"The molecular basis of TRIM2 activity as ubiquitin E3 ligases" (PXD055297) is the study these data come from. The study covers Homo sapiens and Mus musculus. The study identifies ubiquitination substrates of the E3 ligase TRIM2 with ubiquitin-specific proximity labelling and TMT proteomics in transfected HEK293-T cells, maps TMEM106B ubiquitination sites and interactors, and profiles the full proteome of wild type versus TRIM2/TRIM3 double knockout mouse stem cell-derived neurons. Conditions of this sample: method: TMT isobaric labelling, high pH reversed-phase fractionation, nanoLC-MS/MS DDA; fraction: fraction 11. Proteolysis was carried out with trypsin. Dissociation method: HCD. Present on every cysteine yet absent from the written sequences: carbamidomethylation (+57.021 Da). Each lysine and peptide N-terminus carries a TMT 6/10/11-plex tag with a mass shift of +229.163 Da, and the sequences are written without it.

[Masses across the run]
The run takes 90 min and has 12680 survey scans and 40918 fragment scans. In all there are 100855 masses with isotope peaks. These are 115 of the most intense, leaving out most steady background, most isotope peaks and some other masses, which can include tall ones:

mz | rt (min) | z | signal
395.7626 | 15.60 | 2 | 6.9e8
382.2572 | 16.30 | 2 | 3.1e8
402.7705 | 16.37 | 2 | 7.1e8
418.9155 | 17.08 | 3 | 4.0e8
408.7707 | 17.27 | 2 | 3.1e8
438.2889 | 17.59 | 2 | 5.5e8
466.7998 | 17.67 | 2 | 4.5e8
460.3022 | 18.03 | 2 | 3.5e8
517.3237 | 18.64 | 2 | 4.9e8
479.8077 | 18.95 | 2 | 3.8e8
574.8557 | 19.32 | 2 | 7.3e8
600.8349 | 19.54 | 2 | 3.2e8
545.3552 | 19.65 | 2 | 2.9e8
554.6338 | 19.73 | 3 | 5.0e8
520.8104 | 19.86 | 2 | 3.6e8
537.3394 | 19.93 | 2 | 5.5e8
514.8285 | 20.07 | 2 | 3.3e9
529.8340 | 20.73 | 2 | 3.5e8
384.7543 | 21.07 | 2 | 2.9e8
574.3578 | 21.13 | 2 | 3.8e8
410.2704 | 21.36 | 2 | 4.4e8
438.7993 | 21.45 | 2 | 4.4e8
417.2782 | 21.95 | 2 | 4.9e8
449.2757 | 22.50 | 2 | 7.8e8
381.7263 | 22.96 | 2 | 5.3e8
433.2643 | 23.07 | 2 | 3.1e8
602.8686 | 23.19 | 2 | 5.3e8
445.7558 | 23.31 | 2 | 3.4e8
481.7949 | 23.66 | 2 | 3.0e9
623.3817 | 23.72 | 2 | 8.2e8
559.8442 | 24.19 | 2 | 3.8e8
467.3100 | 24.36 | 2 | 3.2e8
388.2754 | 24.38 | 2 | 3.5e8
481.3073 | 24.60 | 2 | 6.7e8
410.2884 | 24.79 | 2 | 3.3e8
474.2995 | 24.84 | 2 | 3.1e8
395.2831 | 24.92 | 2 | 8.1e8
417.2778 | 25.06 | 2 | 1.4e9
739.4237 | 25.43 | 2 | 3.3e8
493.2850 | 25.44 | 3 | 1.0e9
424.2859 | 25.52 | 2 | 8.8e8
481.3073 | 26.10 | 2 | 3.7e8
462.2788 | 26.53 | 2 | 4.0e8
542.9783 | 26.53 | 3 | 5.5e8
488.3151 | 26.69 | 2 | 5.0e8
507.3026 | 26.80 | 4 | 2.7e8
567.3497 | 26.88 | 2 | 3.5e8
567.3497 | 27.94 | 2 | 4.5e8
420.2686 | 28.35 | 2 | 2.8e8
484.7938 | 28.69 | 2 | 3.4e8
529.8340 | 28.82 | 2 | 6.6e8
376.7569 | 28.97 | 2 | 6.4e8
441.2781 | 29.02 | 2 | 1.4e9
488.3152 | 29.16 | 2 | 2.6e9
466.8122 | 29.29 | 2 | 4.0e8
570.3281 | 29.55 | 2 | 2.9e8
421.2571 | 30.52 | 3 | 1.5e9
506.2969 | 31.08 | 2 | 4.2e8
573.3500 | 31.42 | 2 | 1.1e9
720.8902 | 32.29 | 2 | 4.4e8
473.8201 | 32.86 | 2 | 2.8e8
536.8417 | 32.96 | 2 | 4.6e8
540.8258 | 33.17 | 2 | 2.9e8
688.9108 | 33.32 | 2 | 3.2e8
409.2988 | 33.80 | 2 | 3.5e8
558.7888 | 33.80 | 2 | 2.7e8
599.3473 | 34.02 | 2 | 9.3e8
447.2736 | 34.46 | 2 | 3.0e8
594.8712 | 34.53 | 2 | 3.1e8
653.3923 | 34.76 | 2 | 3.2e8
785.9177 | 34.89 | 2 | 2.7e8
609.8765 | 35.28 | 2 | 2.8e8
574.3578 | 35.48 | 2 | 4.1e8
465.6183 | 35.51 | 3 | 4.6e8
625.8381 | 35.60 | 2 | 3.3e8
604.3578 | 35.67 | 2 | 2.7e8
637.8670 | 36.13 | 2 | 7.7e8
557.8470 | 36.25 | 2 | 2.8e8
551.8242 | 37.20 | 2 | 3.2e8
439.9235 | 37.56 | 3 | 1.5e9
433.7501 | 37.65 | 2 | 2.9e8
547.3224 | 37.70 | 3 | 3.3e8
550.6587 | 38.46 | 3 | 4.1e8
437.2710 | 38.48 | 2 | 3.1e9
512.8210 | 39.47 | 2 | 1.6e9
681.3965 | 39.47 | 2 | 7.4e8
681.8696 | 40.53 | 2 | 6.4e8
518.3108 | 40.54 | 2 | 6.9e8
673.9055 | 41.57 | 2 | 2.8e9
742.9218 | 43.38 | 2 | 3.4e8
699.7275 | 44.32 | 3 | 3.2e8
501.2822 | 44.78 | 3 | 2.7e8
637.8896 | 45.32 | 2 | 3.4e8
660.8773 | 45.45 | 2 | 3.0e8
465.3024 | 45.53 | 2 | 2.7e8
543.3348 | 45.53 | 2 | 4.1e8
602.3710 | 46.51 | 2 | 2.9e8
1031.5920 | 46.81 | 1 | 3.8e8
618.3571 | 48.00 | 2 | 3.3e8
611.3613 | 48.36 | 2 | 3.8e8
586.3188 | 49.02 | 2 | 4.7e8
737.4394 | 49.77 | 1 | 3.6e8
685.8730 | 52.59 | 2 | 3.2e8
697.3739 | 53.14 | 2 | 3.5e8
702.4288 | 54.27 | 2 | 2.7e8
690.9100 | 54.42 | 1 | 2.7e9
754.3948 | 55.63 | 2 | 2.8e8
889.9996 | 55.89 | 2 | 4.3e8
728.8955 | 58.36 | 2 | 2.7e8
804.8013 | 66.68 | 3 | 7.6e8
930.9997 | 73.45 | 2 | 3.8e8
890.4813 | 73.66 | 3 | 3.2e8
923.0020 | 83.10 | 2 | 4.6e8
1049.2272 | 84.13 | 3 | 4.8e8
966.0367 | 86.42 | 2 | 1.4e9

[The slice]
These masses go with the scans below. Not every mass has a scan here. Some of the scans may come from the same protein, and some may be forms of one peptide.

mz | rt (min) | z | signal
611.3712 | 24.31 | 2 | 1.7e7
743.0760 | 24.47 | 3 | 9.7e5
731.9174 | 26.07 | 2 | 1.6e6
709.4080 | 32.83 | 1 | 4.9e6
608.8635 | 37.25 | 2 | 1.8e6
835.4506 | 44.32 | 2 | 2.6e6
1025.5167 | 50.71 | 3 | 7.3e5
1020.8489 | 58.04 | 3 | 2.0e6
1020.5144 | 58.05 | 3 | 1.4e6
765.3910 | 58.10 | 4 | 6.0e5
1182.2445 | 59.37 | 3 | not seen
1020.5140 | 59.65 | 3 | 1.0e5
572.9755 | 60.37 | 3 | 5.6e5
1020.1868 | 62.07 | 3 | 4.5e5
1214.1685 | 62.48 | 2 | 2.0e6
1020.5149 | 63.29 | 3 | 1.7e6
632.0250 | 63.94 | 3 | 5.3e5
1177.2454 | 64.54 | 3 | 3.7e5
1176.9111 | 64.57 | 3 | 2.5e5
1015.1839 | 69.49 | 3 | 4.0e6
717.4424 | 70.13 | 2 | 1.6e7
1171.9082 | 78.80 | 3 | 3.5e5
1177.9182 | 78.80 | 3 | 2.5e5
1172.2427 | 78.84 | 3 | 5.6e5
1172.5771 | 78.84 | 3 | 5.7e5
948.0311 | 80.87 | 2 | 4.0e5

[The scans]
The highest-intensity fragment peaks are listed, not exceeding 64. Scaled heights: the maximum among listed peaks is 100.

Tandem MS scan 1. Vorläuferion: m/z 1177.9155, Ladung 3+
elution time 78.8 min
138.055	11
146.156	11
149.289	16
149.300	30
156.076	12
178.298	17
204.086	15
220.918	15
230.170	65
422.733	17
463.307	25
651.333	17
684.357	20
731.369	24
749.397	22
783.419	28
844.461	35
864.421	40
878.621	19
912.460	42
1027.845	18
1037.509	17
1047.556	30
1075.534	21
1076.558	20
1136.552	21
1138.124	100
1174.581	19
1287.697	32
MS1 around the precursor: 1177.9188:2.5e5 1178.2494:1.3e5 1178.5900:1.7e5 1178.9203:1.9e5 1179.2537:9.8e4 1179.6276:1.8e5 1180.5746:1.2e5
Possible sequences: {"GSDELLSGSVLSSPNSNMSGM(ox)VVTANGNDSK via the M+3 peak": "25%", "GSDELLSGSVLSSPNSNM(ox)SGMVVTANGNDSK via the M+3 peak": "20%", "GSDELLSGSVLSSPNSNM(ox)SGMVVTAN(deam)GNDSK via the M+2 peak": "15%"}
Marked peaks (best match): 230.170 tag ion, 463.307 y2, 731.369 b5, 749.397 y5, 844.461 b6, 1287.697 b11

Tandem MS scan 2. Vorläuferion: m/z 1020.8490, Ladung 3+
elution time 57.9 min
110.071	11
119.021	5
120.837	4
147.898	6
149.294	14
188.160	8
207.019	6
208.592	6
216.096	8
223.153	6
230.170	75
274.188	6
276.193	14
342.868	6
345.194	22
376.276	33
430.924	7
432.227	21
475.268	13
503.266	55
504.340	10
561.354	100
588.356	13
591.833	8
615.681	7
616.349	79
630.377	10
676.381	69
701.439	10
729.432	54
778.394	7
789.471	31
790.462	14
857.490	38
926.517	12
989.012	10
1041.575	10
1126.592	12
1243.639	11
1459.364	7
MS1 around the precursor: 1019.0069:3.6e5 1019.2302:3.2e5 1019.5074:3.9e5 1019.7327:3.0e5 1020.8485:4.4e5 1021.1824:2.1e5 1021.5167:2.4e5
Possible sequences: {"DSALIQM(ox)ADGNQSQLAMNHLN(deam)GQK via the M+1 peak": "90%"}
Marked peaks: 110.071 immonium H, 216.096 int QS, 230.170 tag ion, 345.194 b1, 376.276 y1, 432.227 b2, 475.268 a3, 503.266 b3, 561.354 y3, 588.356 a4, 616.349 b4, 676.381 y4, 701.439 a5, 729.432 b5, 789.471 y5, 857.490 b6, 926.517 y6, 1126.592 b9-CH4SO

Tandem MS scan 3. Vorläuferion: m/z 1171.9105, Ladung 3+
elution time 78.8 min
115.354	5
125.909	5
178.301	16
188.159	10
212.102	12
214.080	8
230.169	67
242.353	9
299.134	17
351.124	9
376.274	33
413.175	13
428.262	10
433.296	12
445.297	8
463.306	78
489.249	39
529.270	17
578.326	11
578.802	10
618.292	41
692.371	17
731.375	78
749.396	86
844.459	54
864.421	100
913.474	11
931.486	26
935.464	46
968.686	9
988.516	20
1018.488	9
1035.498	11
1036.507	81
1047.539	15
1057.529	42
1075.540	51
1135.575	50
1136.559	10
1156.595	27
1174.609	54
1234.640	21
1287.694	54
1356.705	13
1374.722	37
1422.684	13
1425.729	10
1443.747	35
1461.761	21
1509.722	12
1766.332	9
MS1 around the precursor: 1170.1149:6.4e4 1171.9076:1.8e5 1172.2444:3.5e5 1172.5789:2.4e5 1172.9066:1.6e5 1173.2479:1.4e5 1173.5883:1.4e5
Possible sequences: {"GSDELLSGSVLSSPNSNMSGMVVTAN(deam)GNDSK": "99%"}
Marked peaks: 212.102 int PN, 230.169 tag ion, 299.134 int SPN, 376.274 y1, 413.175 int PNSN, 445.297 y2-H2O, 463.306 y2, 489.249 b3, 578.326 y3, 618.292 b4, 692.371 y4, 731.375 b5, 749.396 y5, 844.459 b6, 864.421 y6, 913.474 b7-H2O, 931.486 b7, 935.464 y7, 988.516 b8, 1018.488 y8-H2O, 1036.507 y8, 1057.529 b9-H2O, 1075.540 b9, 1135.575 y9, 1156.595 b10-H2O, 1174.609 b10, 1234.640 y10, 1287.694 b11, 1356.705 b12-H2O, 1374.722 b12, 1443.747 b13-H2O, 1461.761 b13, 1509.722 y13

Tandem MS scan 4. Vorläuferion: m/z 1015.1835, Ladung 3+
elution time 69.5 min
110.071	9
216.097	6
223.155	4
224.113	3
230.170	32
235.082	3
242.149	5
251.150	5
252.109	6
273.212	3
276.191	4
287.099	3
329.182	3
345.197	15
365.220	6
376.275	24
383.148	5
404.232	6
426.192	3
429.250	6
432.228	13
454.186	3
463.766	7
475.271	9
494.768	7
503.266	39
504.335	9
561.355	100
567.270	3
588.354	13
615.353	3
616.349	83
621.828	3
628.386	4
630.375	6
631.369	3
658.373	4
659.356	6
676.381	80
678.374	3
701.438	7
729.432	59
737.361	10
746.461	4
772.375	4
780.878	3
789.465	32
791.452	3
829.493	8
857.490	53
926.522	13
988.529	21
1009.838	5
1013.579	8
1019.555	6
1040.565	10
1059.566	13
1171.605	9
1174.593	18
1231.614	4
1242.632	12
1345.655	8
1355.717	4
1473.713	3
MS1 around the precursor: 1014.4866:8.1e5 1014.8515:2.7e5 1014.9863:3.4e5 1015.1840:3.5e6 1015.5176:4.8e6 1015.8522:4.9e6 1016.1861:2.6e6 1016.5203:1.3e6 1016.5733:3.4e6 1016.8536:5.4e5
Possible sequences: {"DSALIQMADGNQSQLAMNHLN(deam)GQK": "99%"}
Marked peaks: 110.071 immonium H, 216.097 int QS, 223.155 int HL-CO, 224.113 int NH-CO, 230.170 tag ion, 242.149 int IQ, 251.150 int HL, 252.109 int NH, 287.099 int DGN, 329.182 int SQL, 345.197 b1, 376.275 y1, 383.148 int MNH, 404.232 a2, 432.228 b2, 454.186 int AMNH, 463.766 y6^2, 475.271 a3, 503.266 b3, 504.335 y2, 561.355 y3, 588.354 a4, 616.349 b4, 621.828 y9^2, 658.373 y4-H2O, 659.356 y4-NH3, 676.381 y4, 701.438 a5, 729.432 b5, 789.465 y5, 829.493 a6, 857.490 b6, 926.522 y6, 988.529 b7, 1040.565 y7, 1059.566 b8, 1171.605 y8, 1174.593 b9, 1231.614 b10, 1242.632 y9, 1345.655 b11, 1355.717 y10, 1473.713 b12

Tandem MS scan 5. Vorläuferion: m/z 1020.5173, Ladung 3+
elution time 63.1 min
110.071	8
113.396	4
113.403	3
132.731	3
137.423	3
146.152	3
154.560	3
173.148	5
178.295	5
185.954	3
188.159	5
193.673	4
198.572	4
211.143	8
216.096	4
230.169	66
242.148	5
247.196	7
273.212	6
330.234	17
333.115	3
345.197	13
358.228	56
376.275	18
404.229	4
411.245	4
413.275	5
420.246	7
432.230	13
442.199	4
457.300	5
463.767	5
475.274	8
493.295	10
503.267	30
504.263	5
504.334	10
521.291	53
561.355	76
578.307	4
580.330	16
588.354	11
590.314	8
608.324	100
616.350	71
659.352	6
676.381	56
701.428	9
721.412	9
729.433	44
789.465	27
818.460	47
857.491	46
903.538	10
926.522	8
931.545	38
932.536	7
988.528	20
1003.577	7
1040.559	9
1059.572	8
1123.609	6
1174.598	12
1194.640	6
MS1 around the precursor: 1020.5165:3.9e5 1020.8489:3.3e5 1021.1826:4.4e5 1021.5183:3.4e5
Against scan 4, this peptide measures about 16.00 Da heavier. Recurring here: that scan's y1, y2, y3, y4, y5, y6, y6^2 and y7.
Possible sequences: {"DSALIQMADGNQSQLAM(ox)NHLN(deam)GQK": "99%"}
Marked peaks: 110.071 immonium H, 216.096 int QS, 230.169 tag ion, 242.148 int IQ, 345.197 b1, 376.275 y1, 404.229 a2, 432.230 b2, 463.767 y6^2, 475.274 a3, 503.267 b3, 504.334 y2, 561.355 y3, 588.354 a4, 616.350 b4, 659.352 y4-NH3, 676.381 y4, 729.433 b5, 789.465 y5, 857.491 b6, 926.522 y6, 988.528 b7, 1040.559 y7, 1059.572 b8, 1123.609 y8-CH4SO, 1174.598 b9, 1194.640 y9-CH4SO

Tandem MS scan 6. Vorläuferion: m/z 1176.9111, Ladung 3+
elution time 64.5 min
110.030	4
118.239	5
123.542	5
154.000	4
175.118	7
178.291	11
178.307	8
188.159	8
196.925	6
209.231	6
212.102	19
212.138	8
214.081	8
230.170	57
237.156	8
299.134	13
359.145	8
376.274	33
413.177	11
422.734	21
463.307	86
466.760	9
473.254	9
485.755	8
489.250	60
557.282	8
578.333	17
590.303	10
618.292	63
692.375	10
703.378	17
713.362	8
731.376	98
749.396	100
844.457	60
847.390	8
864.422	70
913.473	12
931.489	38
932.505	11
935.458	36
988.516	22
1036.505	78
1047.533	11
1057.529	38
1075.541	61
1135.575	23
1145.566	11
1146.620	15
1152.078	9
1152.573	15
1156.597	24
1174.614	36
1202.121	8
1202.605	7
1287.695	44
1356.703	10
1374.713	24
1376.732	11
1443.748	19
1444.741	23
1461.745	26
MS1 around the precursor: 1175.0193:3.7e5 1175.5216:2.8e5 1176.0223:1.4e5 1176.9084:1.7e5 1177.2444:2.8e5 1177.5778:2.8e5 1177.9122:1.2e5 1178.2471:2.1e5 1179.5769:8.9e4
Relative to scan 3, this peptide measures about 15.00 Da heavier. The peaks in common include that scan's b11, b12, b13, y1, y2, y3, y4 and y5.
Possible sequences: {"GSDELLSGSVLSSPNSNMSGM(ox)VVTANGNDSK": "55%", "GSDELLSGSVLSSPNSNM(ox)SGMVVTANGNDSK": "45%"}
The site of the modification is ambiguous.
Marked peaks (best match): 212.102 int PN, 230.170 tag ion, 299.134 int SPN, 376.274 y1, 413.177 int PNSN, 463.307 y2, 489.250 b3, 578.333 y3, 618.292 b4, 692.375 y4, 703.378 a5, 713.362 b5-H2O, 731.376 b5, 749.396 y5, 844.457 b6, 913.473 b7-H2O, 931.489 b7, 988.516 b8, 1057.529 b9-H2O, 1075.541 b9, 1146.620 a10, 1156.597 b10-H2O, 1174.614 b10, 1287.695 b11, 1356.703 b12-H2O, 1374.713 b12, 1443.748 b13-H2O, 1444.741 b13-H2O M+1, 1461.745 b13

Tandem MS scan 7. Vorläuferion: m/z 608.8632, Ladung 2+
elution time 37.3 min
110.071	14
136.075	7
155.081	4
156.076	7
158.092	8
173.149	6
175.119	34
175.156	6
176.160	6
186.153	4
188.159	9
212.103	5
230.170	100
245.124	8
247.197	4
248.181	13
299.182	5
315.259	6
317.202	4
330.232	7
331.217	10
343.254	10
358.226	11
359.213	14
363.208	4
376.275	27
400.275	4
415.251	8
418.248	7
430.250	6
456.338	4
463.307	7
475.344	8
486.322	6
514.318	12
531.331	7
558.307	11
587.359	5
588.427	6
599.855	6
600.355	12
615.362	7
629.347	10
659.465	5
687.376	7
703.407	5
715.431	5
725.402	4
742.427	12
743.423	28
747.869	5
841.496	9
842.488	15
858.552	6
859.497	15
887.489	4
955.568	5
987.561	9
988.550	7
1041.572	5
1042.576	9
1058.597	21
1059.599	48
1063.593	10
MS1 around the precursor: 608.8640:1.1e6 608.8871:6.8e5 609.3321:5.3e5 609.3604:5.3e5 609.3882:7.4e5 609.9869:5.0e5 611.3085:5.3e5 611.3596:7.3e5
Possible sequences: {"QGVTQVLSR": "99%"}
Marked peaks: 158.092 y1-NH3, 175.119 y1, 230.170 tag ion, 245.124 y2-NH3, 330.232 a1, 358.226 b1, 415.251 b2, 430.250 y8^2, 486.322 a3, 514.318 b3, 599.855 precursor-H2O^2, 600.355 precursor-NH3^2, 615.362 b4, 703.407 y6, 715.431 a5, 725.402 b5-H2O, 743.423 b5, 841.496 y8-H2O, 842.488 b6, 859.497 y8, 955.568 b7

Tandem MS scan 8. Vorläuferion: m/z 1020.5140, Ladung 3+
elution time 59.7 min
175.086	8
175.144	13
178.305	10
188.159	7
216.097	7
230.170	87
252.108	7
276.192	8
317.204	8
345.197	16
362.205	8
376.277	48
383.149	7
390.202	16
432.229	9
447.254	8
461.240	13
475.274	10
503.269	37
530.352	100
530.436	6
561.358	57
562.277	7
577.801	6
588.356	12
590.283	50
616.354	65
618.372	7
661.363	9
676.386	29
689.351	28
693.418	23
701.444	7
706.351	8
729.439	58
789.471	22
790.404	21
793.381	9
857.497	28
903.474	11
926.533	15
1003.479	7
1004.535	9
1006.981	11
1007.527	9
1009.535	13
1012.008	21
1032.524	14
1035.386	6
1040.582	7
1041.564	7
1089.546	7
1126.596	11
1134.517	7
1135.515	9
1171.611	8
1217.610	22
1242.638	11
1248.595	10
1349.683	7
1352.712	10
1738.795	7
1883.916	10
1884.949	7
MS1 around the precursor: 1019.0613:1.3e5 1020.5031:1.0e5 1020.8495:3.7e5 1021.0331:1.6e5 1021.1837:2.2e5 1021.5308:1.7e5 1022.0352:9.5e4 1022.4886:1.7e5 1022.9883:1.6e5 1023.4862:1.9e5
The same precursor as scan 5, but 3 min earlier. A modification may sit on another residue here, which would move the fragments between the two sites. Recurring here: that scan's b5, b6, y1, y3, y4, y5, y6 and y7.
Possible sequences: {"DSALIQM(ox)ADGNQSQLAMNHLN(deam)GQK": "99%"}
Marked peaks: 230.170 tag ion, 317.204 a1, 345.197 b1, 376.277 y1, 383.149 int MNH, 432.229 b2, 475.274 a3, 503.269 b3, 561.358 y3, 577.801 y8-NH3^2, 588.356 a4, 616.354 b4, 676.386 y4, 701.444 a5, 729.439 b5, 789.471 y5, 857.497 b6, 926.533 y6, 1004.535 b7, 1040.582 y7, 1126.596 b9-CH4SO, 1171.611 y8

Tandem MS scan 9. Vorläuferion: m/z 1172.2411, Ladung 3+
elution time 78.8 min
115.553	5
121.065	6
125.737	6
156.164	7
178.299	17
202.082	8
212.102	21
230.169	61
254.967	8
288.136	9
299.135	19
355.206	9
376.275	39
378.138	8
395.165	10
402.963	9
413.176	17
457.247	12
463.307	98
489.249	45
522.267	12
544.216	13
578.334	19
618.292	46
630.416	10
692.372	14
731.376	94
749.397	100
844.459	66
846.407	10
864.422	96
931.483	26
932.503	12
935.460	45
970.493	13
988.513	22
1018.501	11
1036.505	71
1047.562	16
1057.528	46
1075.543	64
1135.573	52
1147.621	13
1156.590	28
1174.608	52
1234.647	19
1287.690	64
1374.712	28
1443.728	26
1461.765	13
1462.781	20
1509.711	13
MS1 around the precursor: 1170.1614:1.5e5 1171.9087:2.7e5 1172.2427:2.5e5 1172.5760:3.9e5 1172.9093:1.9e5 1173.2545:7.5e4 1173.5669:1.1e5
Possible sequences: {"GSDELLSGSVLSSPNSNMSGMVVTAN(deam)GNDSK via the M+1 peak": "90%"}
Marked peaks: 202.082 int NS, 212.102 int PN, 230.169 tag ion, 288.136 int GMV, 299.135 int SPN, 376.275 y1, 413.176 int PNSN, 463.307 y2, 489.249 b3, 544.216 int PNSNM, 578.334 y3, 618.292 b4, 692.372 y4, 731.376 b5, 749.397 y5, 844.459 b6, 846.407 y6-H2O, 864.422 y6, 931.483 b7, 935.460 y7, 970.493 b8-H2O, 988.513 b8, 1018.501 y8-H2O, 1036.505 y8, 1057.528 b9-H2O, 1075.543 b9, 1135.573 y9, 1156.590 b10-H2O, 1174.608 b10, 1234.647 y10, 1287.690 b11, 1374.712 b12, 1461.765 b13

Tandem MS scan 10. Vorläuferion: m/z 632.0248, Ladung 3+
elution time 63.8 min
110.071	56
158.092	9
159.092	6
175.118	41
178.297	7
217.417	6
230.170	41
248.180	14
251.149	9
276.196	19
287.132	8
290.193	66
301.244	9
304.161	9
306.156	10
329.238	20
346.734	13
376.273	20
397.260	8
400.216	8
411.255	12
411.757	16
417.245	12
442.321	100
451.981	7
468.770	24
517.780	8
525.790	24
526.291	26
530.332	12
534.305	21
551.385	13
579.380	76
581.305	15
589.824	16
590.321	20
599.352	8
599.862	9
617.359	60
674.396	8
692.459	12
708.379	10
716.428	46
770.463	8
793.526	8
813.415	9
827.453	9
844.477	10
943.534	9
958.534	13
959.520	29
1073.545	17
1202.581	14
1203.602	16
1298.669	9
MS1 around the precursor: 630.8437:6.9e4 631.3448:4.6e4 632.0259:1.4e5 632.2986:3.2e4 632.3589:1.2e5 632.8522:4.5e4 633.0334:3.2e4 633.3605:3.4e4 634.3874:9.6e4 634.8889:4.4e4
Possible sequences: {"VLHLEDNQVSIIER": "99%"}
Marked peaks: 110.071 immonium H, 158.092 y1-NH3, 175.118 y1, 230.170 tag ion, 251.149 int LH, 287.132 y2-NH3, 290.193 b3^2, 301.244 a1, 304.161 y2, 329.238 b1, 346.734 b4^2, 400.216 y3-NH3, 411.255 b5^2, 417.245 y3, 442.321 b2, 468.770 b6^2, 525.790 b7^2, 526.291 b7^2 M+1, 530.332 y4, 551.385 a3, 579.380 b3, 581.305 b8-NH3^2, 589.824 b8^2, 590.321 b8^2 M+1, 599.352 y5-H2O, 617.359 y5, 692.459 b4, 716.428 y6, 827.453 y7-NH3, 844.477 y7, 958.534 y8, 1073.545 y9, 1202.581 y10, 1298.669 y11-NH3

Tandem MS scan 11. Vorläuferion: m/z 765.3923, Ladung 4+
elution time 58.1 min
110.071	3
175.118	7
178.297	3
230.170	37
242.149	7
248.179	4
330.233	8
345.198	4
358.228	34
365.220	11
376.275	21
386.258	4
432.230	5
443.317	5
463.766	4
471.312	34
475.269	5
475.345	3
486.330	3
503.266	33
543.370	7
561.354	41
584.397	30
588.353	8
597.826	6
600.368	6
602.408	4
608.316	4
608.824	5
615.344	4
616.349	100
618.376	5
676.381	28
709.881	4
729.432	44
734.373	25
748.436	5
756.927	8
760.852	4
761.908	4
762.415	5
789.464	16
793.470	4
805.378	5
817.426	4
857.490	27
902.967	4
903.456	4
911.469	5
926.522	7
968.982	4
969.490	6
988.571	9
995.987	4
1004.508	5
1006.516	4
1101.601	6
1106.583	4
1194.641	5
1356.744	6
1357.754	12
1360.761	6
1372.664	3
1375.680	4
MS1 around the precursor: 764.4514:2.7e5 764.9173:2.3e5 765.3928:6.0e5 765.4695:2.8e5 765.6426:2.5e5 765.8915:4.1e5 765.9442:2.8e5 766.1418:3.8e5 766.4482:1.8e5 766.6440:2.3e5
Compared with scan 8, this peptide measures about 0.98 Da lighter. Shared peaks include scan 8's b1, b2, b3, b4, b5, b6, y1 and y3.
Possible sequences: {"DSALIQMADGNQSQLAM(ox)NHLNGQK": "60%", "DSALIQM(ox)ADGNQSQLAMNHLNGQK": "30%"}
The site of the modification is ambiguous.
Marked peaks (best match): 110.071 immonium H, 230.170 tag ion, 345.198 b1, 376.275 y1, 432.230 b2, 475.269 a3, 503.266 b3, 561.354 y3, 588.353 a4, 616.349 b4, 729.432 b5, 857.490 b6

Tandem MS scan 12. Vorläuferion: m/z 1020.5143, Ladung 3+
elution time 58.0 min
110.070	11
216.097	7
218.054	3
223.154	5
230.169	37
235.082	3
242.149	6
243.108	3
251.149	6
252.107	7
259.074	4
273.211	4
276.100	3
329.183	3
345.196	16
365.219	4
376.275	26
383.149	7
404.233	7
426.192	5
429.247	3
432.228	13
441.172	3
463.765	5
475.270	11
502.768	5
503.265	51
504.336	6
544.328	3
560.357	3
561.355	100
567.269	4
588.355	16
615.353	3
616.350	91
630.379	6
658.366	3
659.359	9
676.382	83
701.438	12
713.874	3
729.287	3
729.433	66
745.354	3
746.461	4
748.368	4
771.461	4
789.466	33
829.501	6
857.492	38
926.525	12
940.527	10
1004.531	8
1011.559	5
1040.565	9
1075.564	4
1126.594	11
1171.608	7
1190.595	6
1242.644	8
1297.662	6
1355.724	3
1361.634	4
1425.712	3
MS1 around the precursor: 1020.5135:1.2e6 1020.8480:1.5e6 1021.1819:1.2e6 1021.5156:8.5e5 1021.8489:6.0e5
Same precursor as scan 8, but 2 min earlier. The peaks in common include scan 8's b7, y1, y3, y4, y5, y6, y7 and y8.
Possible sequences: {"DSALIQM(ox)ADGNQSQLAMNHLN(deam)GQK": "99%"}
Marked peaks: 110.070 immonium H, 216.097 int QS, 223.154 int HL-CO, 230.169 tag ion, 242.149 int IQ, 243.108 int NQ, 251.149 int HL, 252.107 int NH, 276.100 int QM(ox), 329.183 int SQL, 345.196 b1, 376.275 y1, 383.149 int MNH, 404.233 a2, 432.228 b2, 463.765 y6^2, 475.270 a3, 503.265 b3, 504.336 y2, 544.328 y3-NH3, 561.355 y3, 588.355 a4, 616.350 b4, 659.359 y4-NH3, 676.382 y4, 701.438 a5, 729.433 b5, 789.466 y5, 829.501 a6, 857.492 b6, 926.525 y6, 940.527 b7-CH4SO, 1004.531 b7, 1011.559 b8-CH4SO, 1040.565 y7, 1075.564 b8, 1126.594 b9-CH4SO, 1171.608 y8, 1190.595 b9, 1242.644 y9, 1297.662 b11-CH4SO, 1355.724 y10, 1425.712 b12-CH4SO

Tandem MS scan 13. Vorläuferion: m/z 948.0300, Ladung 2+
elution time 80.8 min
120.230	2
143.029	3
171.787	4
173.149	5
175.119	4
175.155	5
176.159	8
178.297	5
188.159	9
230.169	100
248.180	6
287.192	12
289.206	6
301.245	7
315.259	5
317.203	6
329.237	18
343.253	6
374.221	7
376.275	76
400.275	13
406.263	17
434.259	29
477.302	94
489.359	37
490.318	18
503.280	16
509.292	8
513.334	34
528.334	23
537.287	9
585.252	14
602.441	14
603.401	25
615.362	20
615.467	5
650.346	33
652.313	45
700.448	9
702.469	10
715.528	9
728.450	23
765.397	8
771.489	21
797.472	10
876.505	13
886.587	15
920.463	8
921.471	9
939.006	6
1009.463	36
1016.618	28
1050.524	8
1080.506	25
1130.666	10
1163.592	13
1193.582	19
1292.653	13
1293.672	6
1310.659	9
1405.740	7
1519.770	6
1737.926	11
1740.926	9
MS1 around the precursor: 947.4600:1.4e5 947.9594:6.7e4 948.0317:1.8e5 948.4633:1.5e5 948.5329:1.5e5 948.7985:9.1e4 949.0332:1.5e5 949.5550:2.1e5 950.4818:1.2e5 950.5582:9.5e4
Possible sequences: {"SGYDIEDALVLNK": "99%"}
Marked peaks: 230.169 tag ion, 289.206 a1, 317.203 b1, 374.221 b2, 376.275 y1, 490.318 y2, 509.292 a3, 537.287 b3, 603.401 y3, 652.313 b4, 702.469 y4, 765.397 b5, 886.587 y6, 1009.463 b7, 1080.506 b8, 1130.666 y8, 1193.582 b9, 1292.653 b10, 1405.740 b11, 1519.770 b12

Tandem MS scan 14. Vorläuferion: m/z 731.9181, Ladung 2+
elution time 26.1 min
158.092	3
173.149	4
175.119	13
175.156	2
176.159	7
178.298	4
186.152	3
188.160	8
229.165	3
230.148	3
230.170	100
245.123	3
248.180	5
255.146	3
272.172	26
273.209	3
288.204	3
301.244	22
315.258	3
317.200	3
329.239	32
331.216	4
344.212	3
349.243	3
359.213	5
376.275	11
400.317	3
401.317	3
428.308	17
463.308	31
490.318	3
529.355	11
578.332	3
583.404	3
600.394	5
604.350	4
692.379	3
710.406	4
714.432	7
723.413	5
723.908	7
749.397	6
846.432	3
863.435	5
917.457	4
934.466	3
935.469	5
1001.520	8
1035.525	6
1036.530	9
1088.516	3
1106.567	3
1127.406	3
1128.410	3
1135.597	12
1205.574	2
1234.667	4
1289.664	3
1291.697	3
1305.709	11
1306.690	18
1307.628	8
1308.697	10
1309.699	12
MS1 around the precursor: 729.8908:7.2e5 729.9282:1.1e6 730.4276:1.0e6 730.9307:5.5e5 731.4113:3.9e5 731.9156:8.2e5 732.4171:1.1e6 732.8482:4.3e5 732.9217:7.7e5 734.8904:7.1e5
Compared with scan 3, this peptide measures about 2050.89 Da lighter. The peaks in common include scan 3's y1, y2, y3, y4 and y5.
Possible sequences: {"VVTANGNDSK": "99%"}
Marked peaks: 230.170 tag ion, 301.244 a1, 329.239 b1, 376.275 y1, 400.317 a2, 428.308 b2, 463.308 y2, 529.355 b3, 578.332 y3, 600.394 b4, 692.379 y4, 714.432 b5, 723.413 precursor-NH3^2, 723.908 precursor-NH3^2 M+1, 749.397 y5, 863.435 y6, 917.457 y7-NH3, 934.466 y7, 1035.525 y8

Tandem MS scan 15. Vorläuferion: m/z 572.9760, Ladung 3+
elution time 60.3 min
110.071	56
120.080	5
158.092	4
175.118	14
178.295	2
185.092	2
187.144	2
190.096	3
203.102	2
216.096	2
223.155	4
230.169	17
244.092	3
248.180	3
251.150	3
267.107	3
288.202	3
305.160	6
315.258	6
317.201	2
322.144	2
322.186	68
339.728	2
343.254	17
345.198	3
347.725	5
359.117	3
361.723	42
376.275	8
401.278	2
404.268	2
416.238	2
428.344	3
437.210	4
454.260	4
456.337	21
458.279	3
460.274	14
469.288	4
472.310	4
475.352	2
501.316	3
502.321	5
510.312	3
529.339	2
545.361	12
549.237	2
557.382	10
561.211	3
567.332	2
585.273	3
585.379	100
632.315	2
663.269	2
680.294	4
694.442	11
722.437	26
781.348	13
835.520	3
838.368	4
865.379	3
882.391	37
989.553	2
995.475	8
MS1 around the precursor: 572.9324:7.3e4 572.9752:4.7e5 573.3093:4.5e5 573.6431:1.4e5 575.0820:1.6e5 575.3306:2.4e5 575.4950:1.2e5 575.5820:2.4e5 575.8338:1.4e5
Possible sequences: {"LLEHITTNEDFR": "99%"}
Marked peaks: 110.071 immonium H, 120.080 immonium F, 158.092 y1-NH3, 175.118 y1, 185.092 int TT-H2O, 203.102 int TT, 216.096 int TN, 223.155 int HI-CO, 230.169 tag ion, 244.092 int NE, 251.150 int HI, 267.107 int EH, 305.160 y2-NH3, 315.258 a1, 322.186 y2, 343.254 b1, 359.117 int NED, 361.723 b4^2, 428.344 a2, 437.210 y3, 456.337 b2, 510.312 b7-H2O^2, 557.382 a3, 567.332 b8-H2O^2, 585.379 b3, 663.269 y5-NH3, 680.294 y5, 694.442 a4, 722.437 b4, 781.348 y6, 835.520 b5, 882.391 y7, 995.475 y8

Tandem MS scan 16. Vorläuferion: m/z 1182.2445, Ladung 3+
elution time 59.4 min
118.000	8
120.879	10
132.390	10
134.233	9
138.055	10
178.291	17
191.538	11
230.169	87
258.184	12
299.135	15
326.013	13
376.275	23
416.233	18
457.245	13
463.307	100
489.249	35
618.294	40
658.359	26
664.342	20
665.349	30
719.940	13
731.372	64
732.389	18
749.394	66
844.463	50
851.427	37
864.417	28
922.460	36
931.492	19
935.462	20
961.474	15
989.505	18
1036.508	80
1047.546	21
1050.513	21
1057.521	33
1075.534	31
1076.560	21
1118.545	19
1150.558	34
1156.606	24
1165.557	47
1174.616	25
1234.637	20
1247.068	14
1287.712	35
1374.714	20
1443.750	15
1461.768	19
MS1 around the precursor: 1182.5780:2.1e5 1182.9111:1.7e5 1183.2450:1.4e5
Against scan 3, this peptide measures about 31.00 Da heavier. Recurring here: scan 3's b9, b10, b11, b12, b13, y1, y2 and y5.
Possible sequences: {"GSDELLSGSVLSSPNSNM(ox)SGM(ox)VVTANGNDSK": "90%"}
Marked peaks: 230.169 tag ion, 299.135 int SPN, 376.275 y1, 463.307 y2, 489.249 b3, 618.294 b4, 731.372 b5, 749.394 y5, 844.463 b6, 931.492 b7, 1047.546 a9, 1057.521 b9-H2O, 1075.534 b9, 1156.606 b10-H2O, 1174.616 b10, 1287.712 b11, 1374.714 b12, 1443.750 b13-H2O, 1461.768 b13

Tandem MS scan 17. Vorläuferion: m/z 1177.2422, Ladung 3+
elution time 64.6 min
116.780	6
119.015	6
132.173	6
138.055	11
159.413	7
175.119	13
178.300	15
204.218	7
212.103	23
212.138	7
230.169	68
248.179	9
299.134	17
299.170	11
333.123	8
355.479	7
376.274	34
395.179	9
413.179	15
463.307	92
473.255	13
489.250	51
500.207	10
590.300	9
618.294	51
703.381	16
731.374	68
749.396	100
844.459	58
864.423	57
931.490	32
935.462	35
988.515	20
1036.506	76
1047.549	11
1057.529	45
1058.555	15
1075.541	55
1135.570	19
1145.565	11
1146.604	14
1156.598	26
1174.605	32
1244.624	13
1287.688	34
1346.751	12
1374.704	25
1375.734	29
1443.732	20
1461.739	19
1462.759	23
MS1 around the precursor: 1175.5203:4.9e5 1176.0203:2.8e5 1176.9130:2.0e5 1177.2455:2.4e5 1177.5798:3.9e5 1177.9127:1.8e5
Against scan 16, the neutral mass is about 15.01 Da lighter. Shared peaks include that scan's b6, b7, b9, b10, b11, y1, y2 and y5.
Possible sequences: {"GSDELLSGSVLSSPNSNMSGM(ox)VVTAN(deam)GNDSK": "50%", "GSDELLSGSVLSSPNSNM(ox)SGMVVTAN(deam)GNDSK": "45%"}
The site of the modification is ambiguous.
Marked peaks (best match): 212.103 int PN, 230.169 tag ion, 299.134 int SPN, 333.123 int SNM, 376.274 y1, 413.179 int PNSN, 463.307 y2, 489.250 b3, 590.300 a4, 618.294 b4, 703.381 a5, 731.374 b5, 749.396 y5, 844.459 b6, 864.423 y6, 931.490 b7, 935.462 y7, 988.515 b8, 1036.506 y8, 1047.549 a9, 1057.529 b9-H2O, 1075.541 b9, 1135.570 y9, 1156.598 b10-H2O, 1174.605 b10, 1287.688 b11, 1374.704 y12-CH4SO, 1443.732 b13-H2O, 1461.739 y13-CH4SO

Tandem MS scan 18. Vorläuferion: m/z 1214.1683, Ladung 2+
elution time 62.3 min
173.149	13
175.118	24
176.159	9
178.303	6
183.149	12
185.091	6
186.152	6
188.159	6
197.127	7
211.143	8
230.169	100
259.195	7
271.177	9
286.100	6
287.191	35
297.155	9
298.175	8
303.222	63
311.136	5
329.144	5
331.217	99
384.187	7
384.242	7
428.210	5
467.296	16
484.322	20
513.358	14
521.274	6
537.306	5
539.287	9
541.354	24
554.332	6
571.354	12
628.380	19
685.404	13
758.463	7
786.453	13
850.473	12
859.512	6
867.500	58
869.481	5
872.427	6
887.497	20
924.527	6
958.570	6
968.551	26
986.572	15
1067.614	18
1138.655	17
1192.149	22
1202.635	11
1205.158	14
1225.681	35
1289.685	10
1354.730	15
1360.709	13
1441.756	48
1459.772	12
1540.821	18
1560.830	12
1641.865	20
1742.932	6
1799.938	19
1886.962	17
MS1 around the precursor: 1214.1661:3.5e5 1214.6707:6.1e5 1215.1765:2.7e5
Possible sequences: {"TPLSGTTVSESAVTPAQSPVLR": "99%"}
Marked peaks: 175.118 y1, 183.149 int PL-CO, 185.091 int SP, 197.127 int PV, 211.143 int PL, 230.169 tag ion, 271.177 y2-NH3, 297.155 int PAQ, 298.175 int PLS, 303.222 a1, 331.217 b1, 384.187 int PAQS, 467.296 y4-NH3, 484.322 y4, 513.358 a3, 541.354 b3, 554.332 y5-NH3, 571.354 y5, 628.380 b4, 685.404 b5, 786.453 b6, 850.473 y8-NH3, 867.500 y8, 869.481 b7-H2O, 887.497 b7, 958.570 a8, 968.551 y9, 986.572 b8, 1067.614 y10, 1138.655 y11, 1202.635 b10, 1205.158 precursor-H2O^2, 1225.681 y12, 1289.685 b11, 1354.730 y13, 1360.709 b12, 1441.756 y14, 1459.772 b13, 1540.821 y15, 1560.830 b14, 1641.865 y16, 1742.932 y17, 1799.938 y18, 1886.962 y19

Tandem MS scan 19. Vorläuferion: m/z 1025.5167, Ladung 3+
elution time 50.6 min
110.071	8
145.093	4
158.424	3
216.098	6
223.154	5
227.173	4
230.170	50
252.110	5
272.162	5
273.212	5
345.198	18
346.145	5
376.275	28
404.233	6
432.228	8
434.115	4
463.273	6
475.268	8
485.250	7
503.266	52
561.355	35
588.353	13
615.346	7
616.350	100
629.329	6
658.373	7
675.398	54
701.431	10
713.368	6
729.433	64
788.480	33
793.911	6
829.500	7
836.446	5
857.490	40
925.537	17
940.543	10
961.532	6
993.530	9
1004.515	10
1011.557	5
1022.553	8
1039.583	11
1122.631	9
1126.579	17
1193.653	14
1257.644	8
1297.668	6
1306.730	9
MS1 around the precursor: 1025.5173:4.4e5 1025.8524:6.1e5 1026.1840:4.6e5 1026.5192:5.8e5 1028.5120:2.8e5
Relative to scan 5, the neutral mass is about 15.00 Da heavier. The peaks in common include scan 5's b1, b2, b3, b4, b5, b6, y1 and y3.
Possible sequences: {"DSALIQM(ox)ADGNQSQLAM(ox)NHLNGQK": "99%"}
Marked peaks: 110.071 immonium H, 216.098 int QS, 227.173 int LI, 230.170 tag ion, 252.110 int NH, 345.198 b1, 376.275 y1, 404.233 a2, 432.228 b2, 463.273 y6^2, 475.268 a3, 485.250 b3-H2O, 503.266 b3, 561.355 y3, 588.353 a4, 616.350 b4, 629.329 y9^2, 658.373 y4-NH3, 675.398 y4, 729.433 b5, 788.480 y5, 829.500 a6, 857.490 b6, 925.537 y6, 1022.553 y7-NH3, 1039.583 y7, 1193.653 y9-CH4SO, 1257.644 y9

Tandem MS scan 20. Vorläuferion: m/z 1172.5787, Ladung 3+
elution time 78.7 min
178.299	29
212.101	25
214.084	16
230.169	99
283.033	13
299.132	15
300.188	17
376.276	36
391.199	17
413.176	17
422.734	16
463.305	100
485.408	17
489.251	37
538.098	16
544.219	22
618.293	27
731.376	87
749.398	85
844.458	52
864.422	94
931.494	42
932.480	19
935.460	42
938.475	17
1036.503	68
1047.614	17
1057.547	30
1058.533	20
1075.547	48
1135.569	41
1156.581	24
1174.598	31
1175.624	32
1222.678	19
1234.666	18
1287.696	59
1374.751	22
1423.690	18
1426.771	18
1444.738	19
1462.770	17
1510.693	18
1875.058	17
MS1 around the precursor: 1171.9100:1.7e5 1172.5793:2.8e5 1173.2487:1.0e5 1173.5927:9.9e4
Possible sequences: {"GSDELLSGSVLSSPNSNMSGMVVTAN(deam)GNDSK via the M+2 peak": "90%"}
Marked peaks: 212.101 int PN, 230.169 tag ion, 299.132 int SPN, 376.276 y1, 413.176 int PNSN, 463.305 y2, 489.251 b3, 544.219 int PNSNM, 618.293 b4, 731.376 b5, 749.398 y5, 844.458 b6, 864.422 y6, 931.494 b7, 935.460 y7, 1036.503 y8, 1057.547 b9-H2O, 1075.547 b9, 1135.569 y9, 1174.598 b10, 1234.666 y10, 1287.696 b11, 1374.751 b12

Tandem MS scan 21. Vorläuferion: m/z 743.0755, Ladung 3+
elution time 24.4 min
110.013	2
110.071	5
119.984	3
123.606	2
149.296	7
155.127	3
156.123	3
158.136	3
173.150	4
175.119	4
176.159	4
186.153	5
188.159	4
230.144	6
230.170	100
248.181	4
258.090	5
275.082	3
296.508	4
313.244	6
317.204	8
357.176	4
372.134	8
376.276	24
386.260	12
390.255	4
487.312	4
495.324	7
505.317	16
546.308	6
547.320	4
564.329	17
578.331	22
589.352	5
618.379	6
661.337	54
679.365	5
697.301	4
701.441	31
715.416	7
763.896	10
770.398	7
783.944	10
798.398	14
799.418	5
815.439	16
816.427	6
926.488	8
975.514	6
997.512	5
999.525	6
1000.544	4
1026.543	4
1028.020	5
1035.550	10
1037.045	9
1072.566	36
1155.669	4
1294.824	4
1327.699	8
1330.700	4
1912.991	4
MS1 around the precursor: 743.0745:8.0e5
Possible sequences: {"STQDHKPCNPVEK": "99%"}
Marked peaks: 110.071 immonium H, 230.170 tag ion, 258.090 int PC, 275.082 int CN, 317.204 b1, 372.134 int PCN, 376.276 y1, 390.255 a2, 487.312 y2-H2O, 495.324 int HK, 505.317 y2, 546.308 b3, 578.331 b6^2, 661.337 b4, 697.301 int PCNPVE, 701.441 y4, 715.416 y8^2, 763.896 b9^2, 770.398 a5, 783.944 y9^2, 798.398 b5, 926.488 b12^2, 975.514 y6, 1072.566 y7, 1155.669 b6

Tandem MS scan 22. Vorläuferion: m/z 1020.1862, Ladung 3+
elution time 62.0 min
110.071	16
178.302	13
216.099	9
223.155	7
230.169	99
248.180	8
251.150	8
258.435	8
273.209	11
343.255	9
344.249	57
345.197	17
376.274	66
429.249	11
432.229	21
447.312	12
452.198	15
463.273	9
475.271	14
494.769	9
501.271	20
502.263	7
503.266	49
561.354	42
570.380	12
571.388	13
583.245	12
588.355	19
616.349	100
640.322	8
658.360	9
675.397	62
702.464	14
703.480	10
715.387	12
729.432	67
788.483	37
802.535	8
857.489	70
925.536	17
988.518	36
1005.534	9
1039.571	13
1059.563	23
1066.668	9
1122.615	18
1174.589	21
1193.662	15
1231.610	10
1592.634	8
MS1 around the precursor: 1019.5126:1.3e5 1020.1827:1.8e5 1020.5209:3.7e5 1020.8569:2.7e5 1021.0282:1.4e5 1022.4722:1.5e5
Compared with scan 19, this peptide measures about 15.99 Da lighter. Recurring here: scan 19's b6, y1, y3, y4, y5, y6, y6^2 and y7.
Possible sequences: {"DSALIQMADGNQSQLAM(ox)NHLNGQK": "99%"}
Marked peaks: 110.071 immonium H, 216.099 int QS, 223.155 int HL-CO, 230.169 tag ion, 251.150 int HL, 345.197 b1, 376.274 y1, 432.229 b2, 463.273 y6^2, 475.271 a3, 503.266 b3, 561.354 y3, 588.355 a4, 616.349 b4, 658.360 y4-NH3, 675.397 y4, 729.432 b5, 788.483 y5, 857.489 b6, 925.536 y6, 988.518 b7, 1039.571 y7, 1059.563 b8, 1122.615 y8-CH4SO, 1174.589 b9, 1193.662 y9-CH4SO, 1231.610 b10

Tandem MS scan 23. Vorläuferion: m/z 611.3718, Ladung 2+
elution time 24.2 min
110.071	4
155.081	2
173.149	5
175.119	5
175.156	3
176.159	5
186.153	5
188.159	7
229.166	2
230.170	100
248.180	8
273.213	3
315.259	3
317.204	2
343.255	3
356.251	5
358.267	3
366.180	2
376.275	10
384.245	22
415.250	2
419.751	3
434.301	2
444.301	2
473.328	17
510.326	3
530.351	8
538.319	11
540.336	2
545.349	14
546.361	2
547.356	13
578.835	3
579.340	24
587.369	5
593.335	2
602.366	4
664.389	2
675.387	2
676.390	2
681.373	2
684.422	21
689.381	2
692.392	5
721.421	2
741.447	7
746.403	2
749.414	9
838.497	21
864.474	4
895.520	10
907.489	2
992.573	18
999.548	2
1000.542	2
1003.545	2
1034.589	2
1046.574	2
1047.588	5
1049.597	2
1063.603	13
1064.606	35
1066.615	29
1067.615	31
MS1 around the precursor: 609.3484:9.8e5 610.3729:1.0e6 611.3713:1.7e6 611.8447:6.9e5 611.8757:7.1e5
Possible sequences: unassigned

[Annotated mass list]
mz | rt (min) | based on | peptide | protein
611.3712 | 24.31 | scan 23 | unlabelled | -
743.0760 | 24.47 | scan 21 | STQDHKPCNPVEK | Ppm1b
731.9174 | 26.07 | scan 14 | VVTANGNDSK | Ptbp2
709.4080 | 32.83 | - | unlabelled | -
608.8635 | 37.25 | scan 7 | QGVTQVLSR | Polr3b
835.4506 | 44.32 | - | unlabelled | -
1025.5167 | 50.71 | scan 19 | DSALIQM(ox)ADGNQSQLAM(ox)NHLNGQK | Ptbp2
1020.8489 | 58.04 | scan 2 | DSALIQM(ox)ADGNQSQLAMNHLN(deam)GQK via the M+1 peak | Ptbp2
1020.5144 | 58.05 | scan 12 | DSALIQM(ox)ADGNQSQLAMNHLN(deam)GQK | Ptbp2
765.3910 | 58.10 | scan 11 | DSALIQMADGNQSQLAM(ox)NHLNGQK (site uncertain) | Ptbp2
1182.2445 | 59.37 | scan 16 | GSDELLSGSVLSSPNSNM(ox)SGM(ox)VVTANGNDSK | Ptbp2
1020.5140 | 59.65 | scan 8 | DSALIQM(ox)ADGNQSQLAMNHLN(deam)GQK | Ptbp2
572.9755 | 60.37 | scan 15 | LLEHITTNEDFR | Ppm1b
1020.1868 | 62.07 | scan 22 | DSALIQMADGNQSQLAM(ox)NHLNGQK | Ptbp2
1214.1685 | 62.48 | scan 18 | TPLSGTTVSESAVTPAQSPVLR | Ptbp2
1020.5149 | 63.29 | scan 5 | DSALIQMADGNQSQLAM(ox)NHLN(deam)GQK | Ptbp2
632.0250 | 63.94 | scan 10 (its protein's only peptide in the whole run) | VLHLEDNQVSIIER | Slit3 (rests on one peptide)
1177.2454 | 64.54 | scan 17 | GSDELLSGSVLSSPNSNMSGM(ox)VVTAN(deam)GNDSK (site uncertain) | Ptbp2
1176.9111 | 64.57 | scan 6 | GSDELLSGSVLSSPNSNMSGM(ox)VVTANGNDSK (site uncertain) | Ptbp2
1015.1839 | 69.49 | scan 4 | DSALIQMADGNQSQLAMNHLN(deam)GQK | Ptbp2
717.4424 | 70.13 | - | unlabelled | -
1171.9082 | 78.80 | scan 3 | GSDELLSGSVLSSPNSNMSGMVVTAN(deam)GNDSK | Ptbp2
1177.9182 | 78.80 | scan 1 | GSDELLSGSVLSSPNSNMSGM(ox)VVTANGNDSK via the M+3 peak (only a guess) | Ptbp2, if the peptide is right
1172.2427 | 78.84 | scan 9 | GSDELLSGSVLSSPNSNMSGMVVTAN(deam)GNDSK via the M+1 peak | Ptbp2
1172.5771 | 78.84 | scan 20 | GSDELLSGSVLSSPNSNMSGMVVTAN(deam)GNDSK via the M+2 peak | Ptbp2
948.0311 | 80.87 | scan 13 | SGYDIEDALVLNK | Polr3b

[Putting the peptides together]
- Scans 2, 3, 4, 5, 6, 8, 9, 11, 12, 14, 16, 17, 18, 19, 20 and 22: 4 peptides of Polypyrimidine tract-binding protein 2 (Ptbp2, Q91Z31). These scans cover residues 15-45, 161-182 and 376-399 of its 531 residues. Scan 1 may belong here too.
- Scans 7 and 13: 2 peptides of DNA-directed RNA polymerase III subunit RPC2 (Polr3b, P59470). These scans cover residues 434-442 and 747-759 of its 1133 residues.
- Scans 15 and 21: 2 peptides of Protein phosphatase 1B (Ppm1b, P36993). These scans cover residues 75-86 and 165-177 of its 390 residues.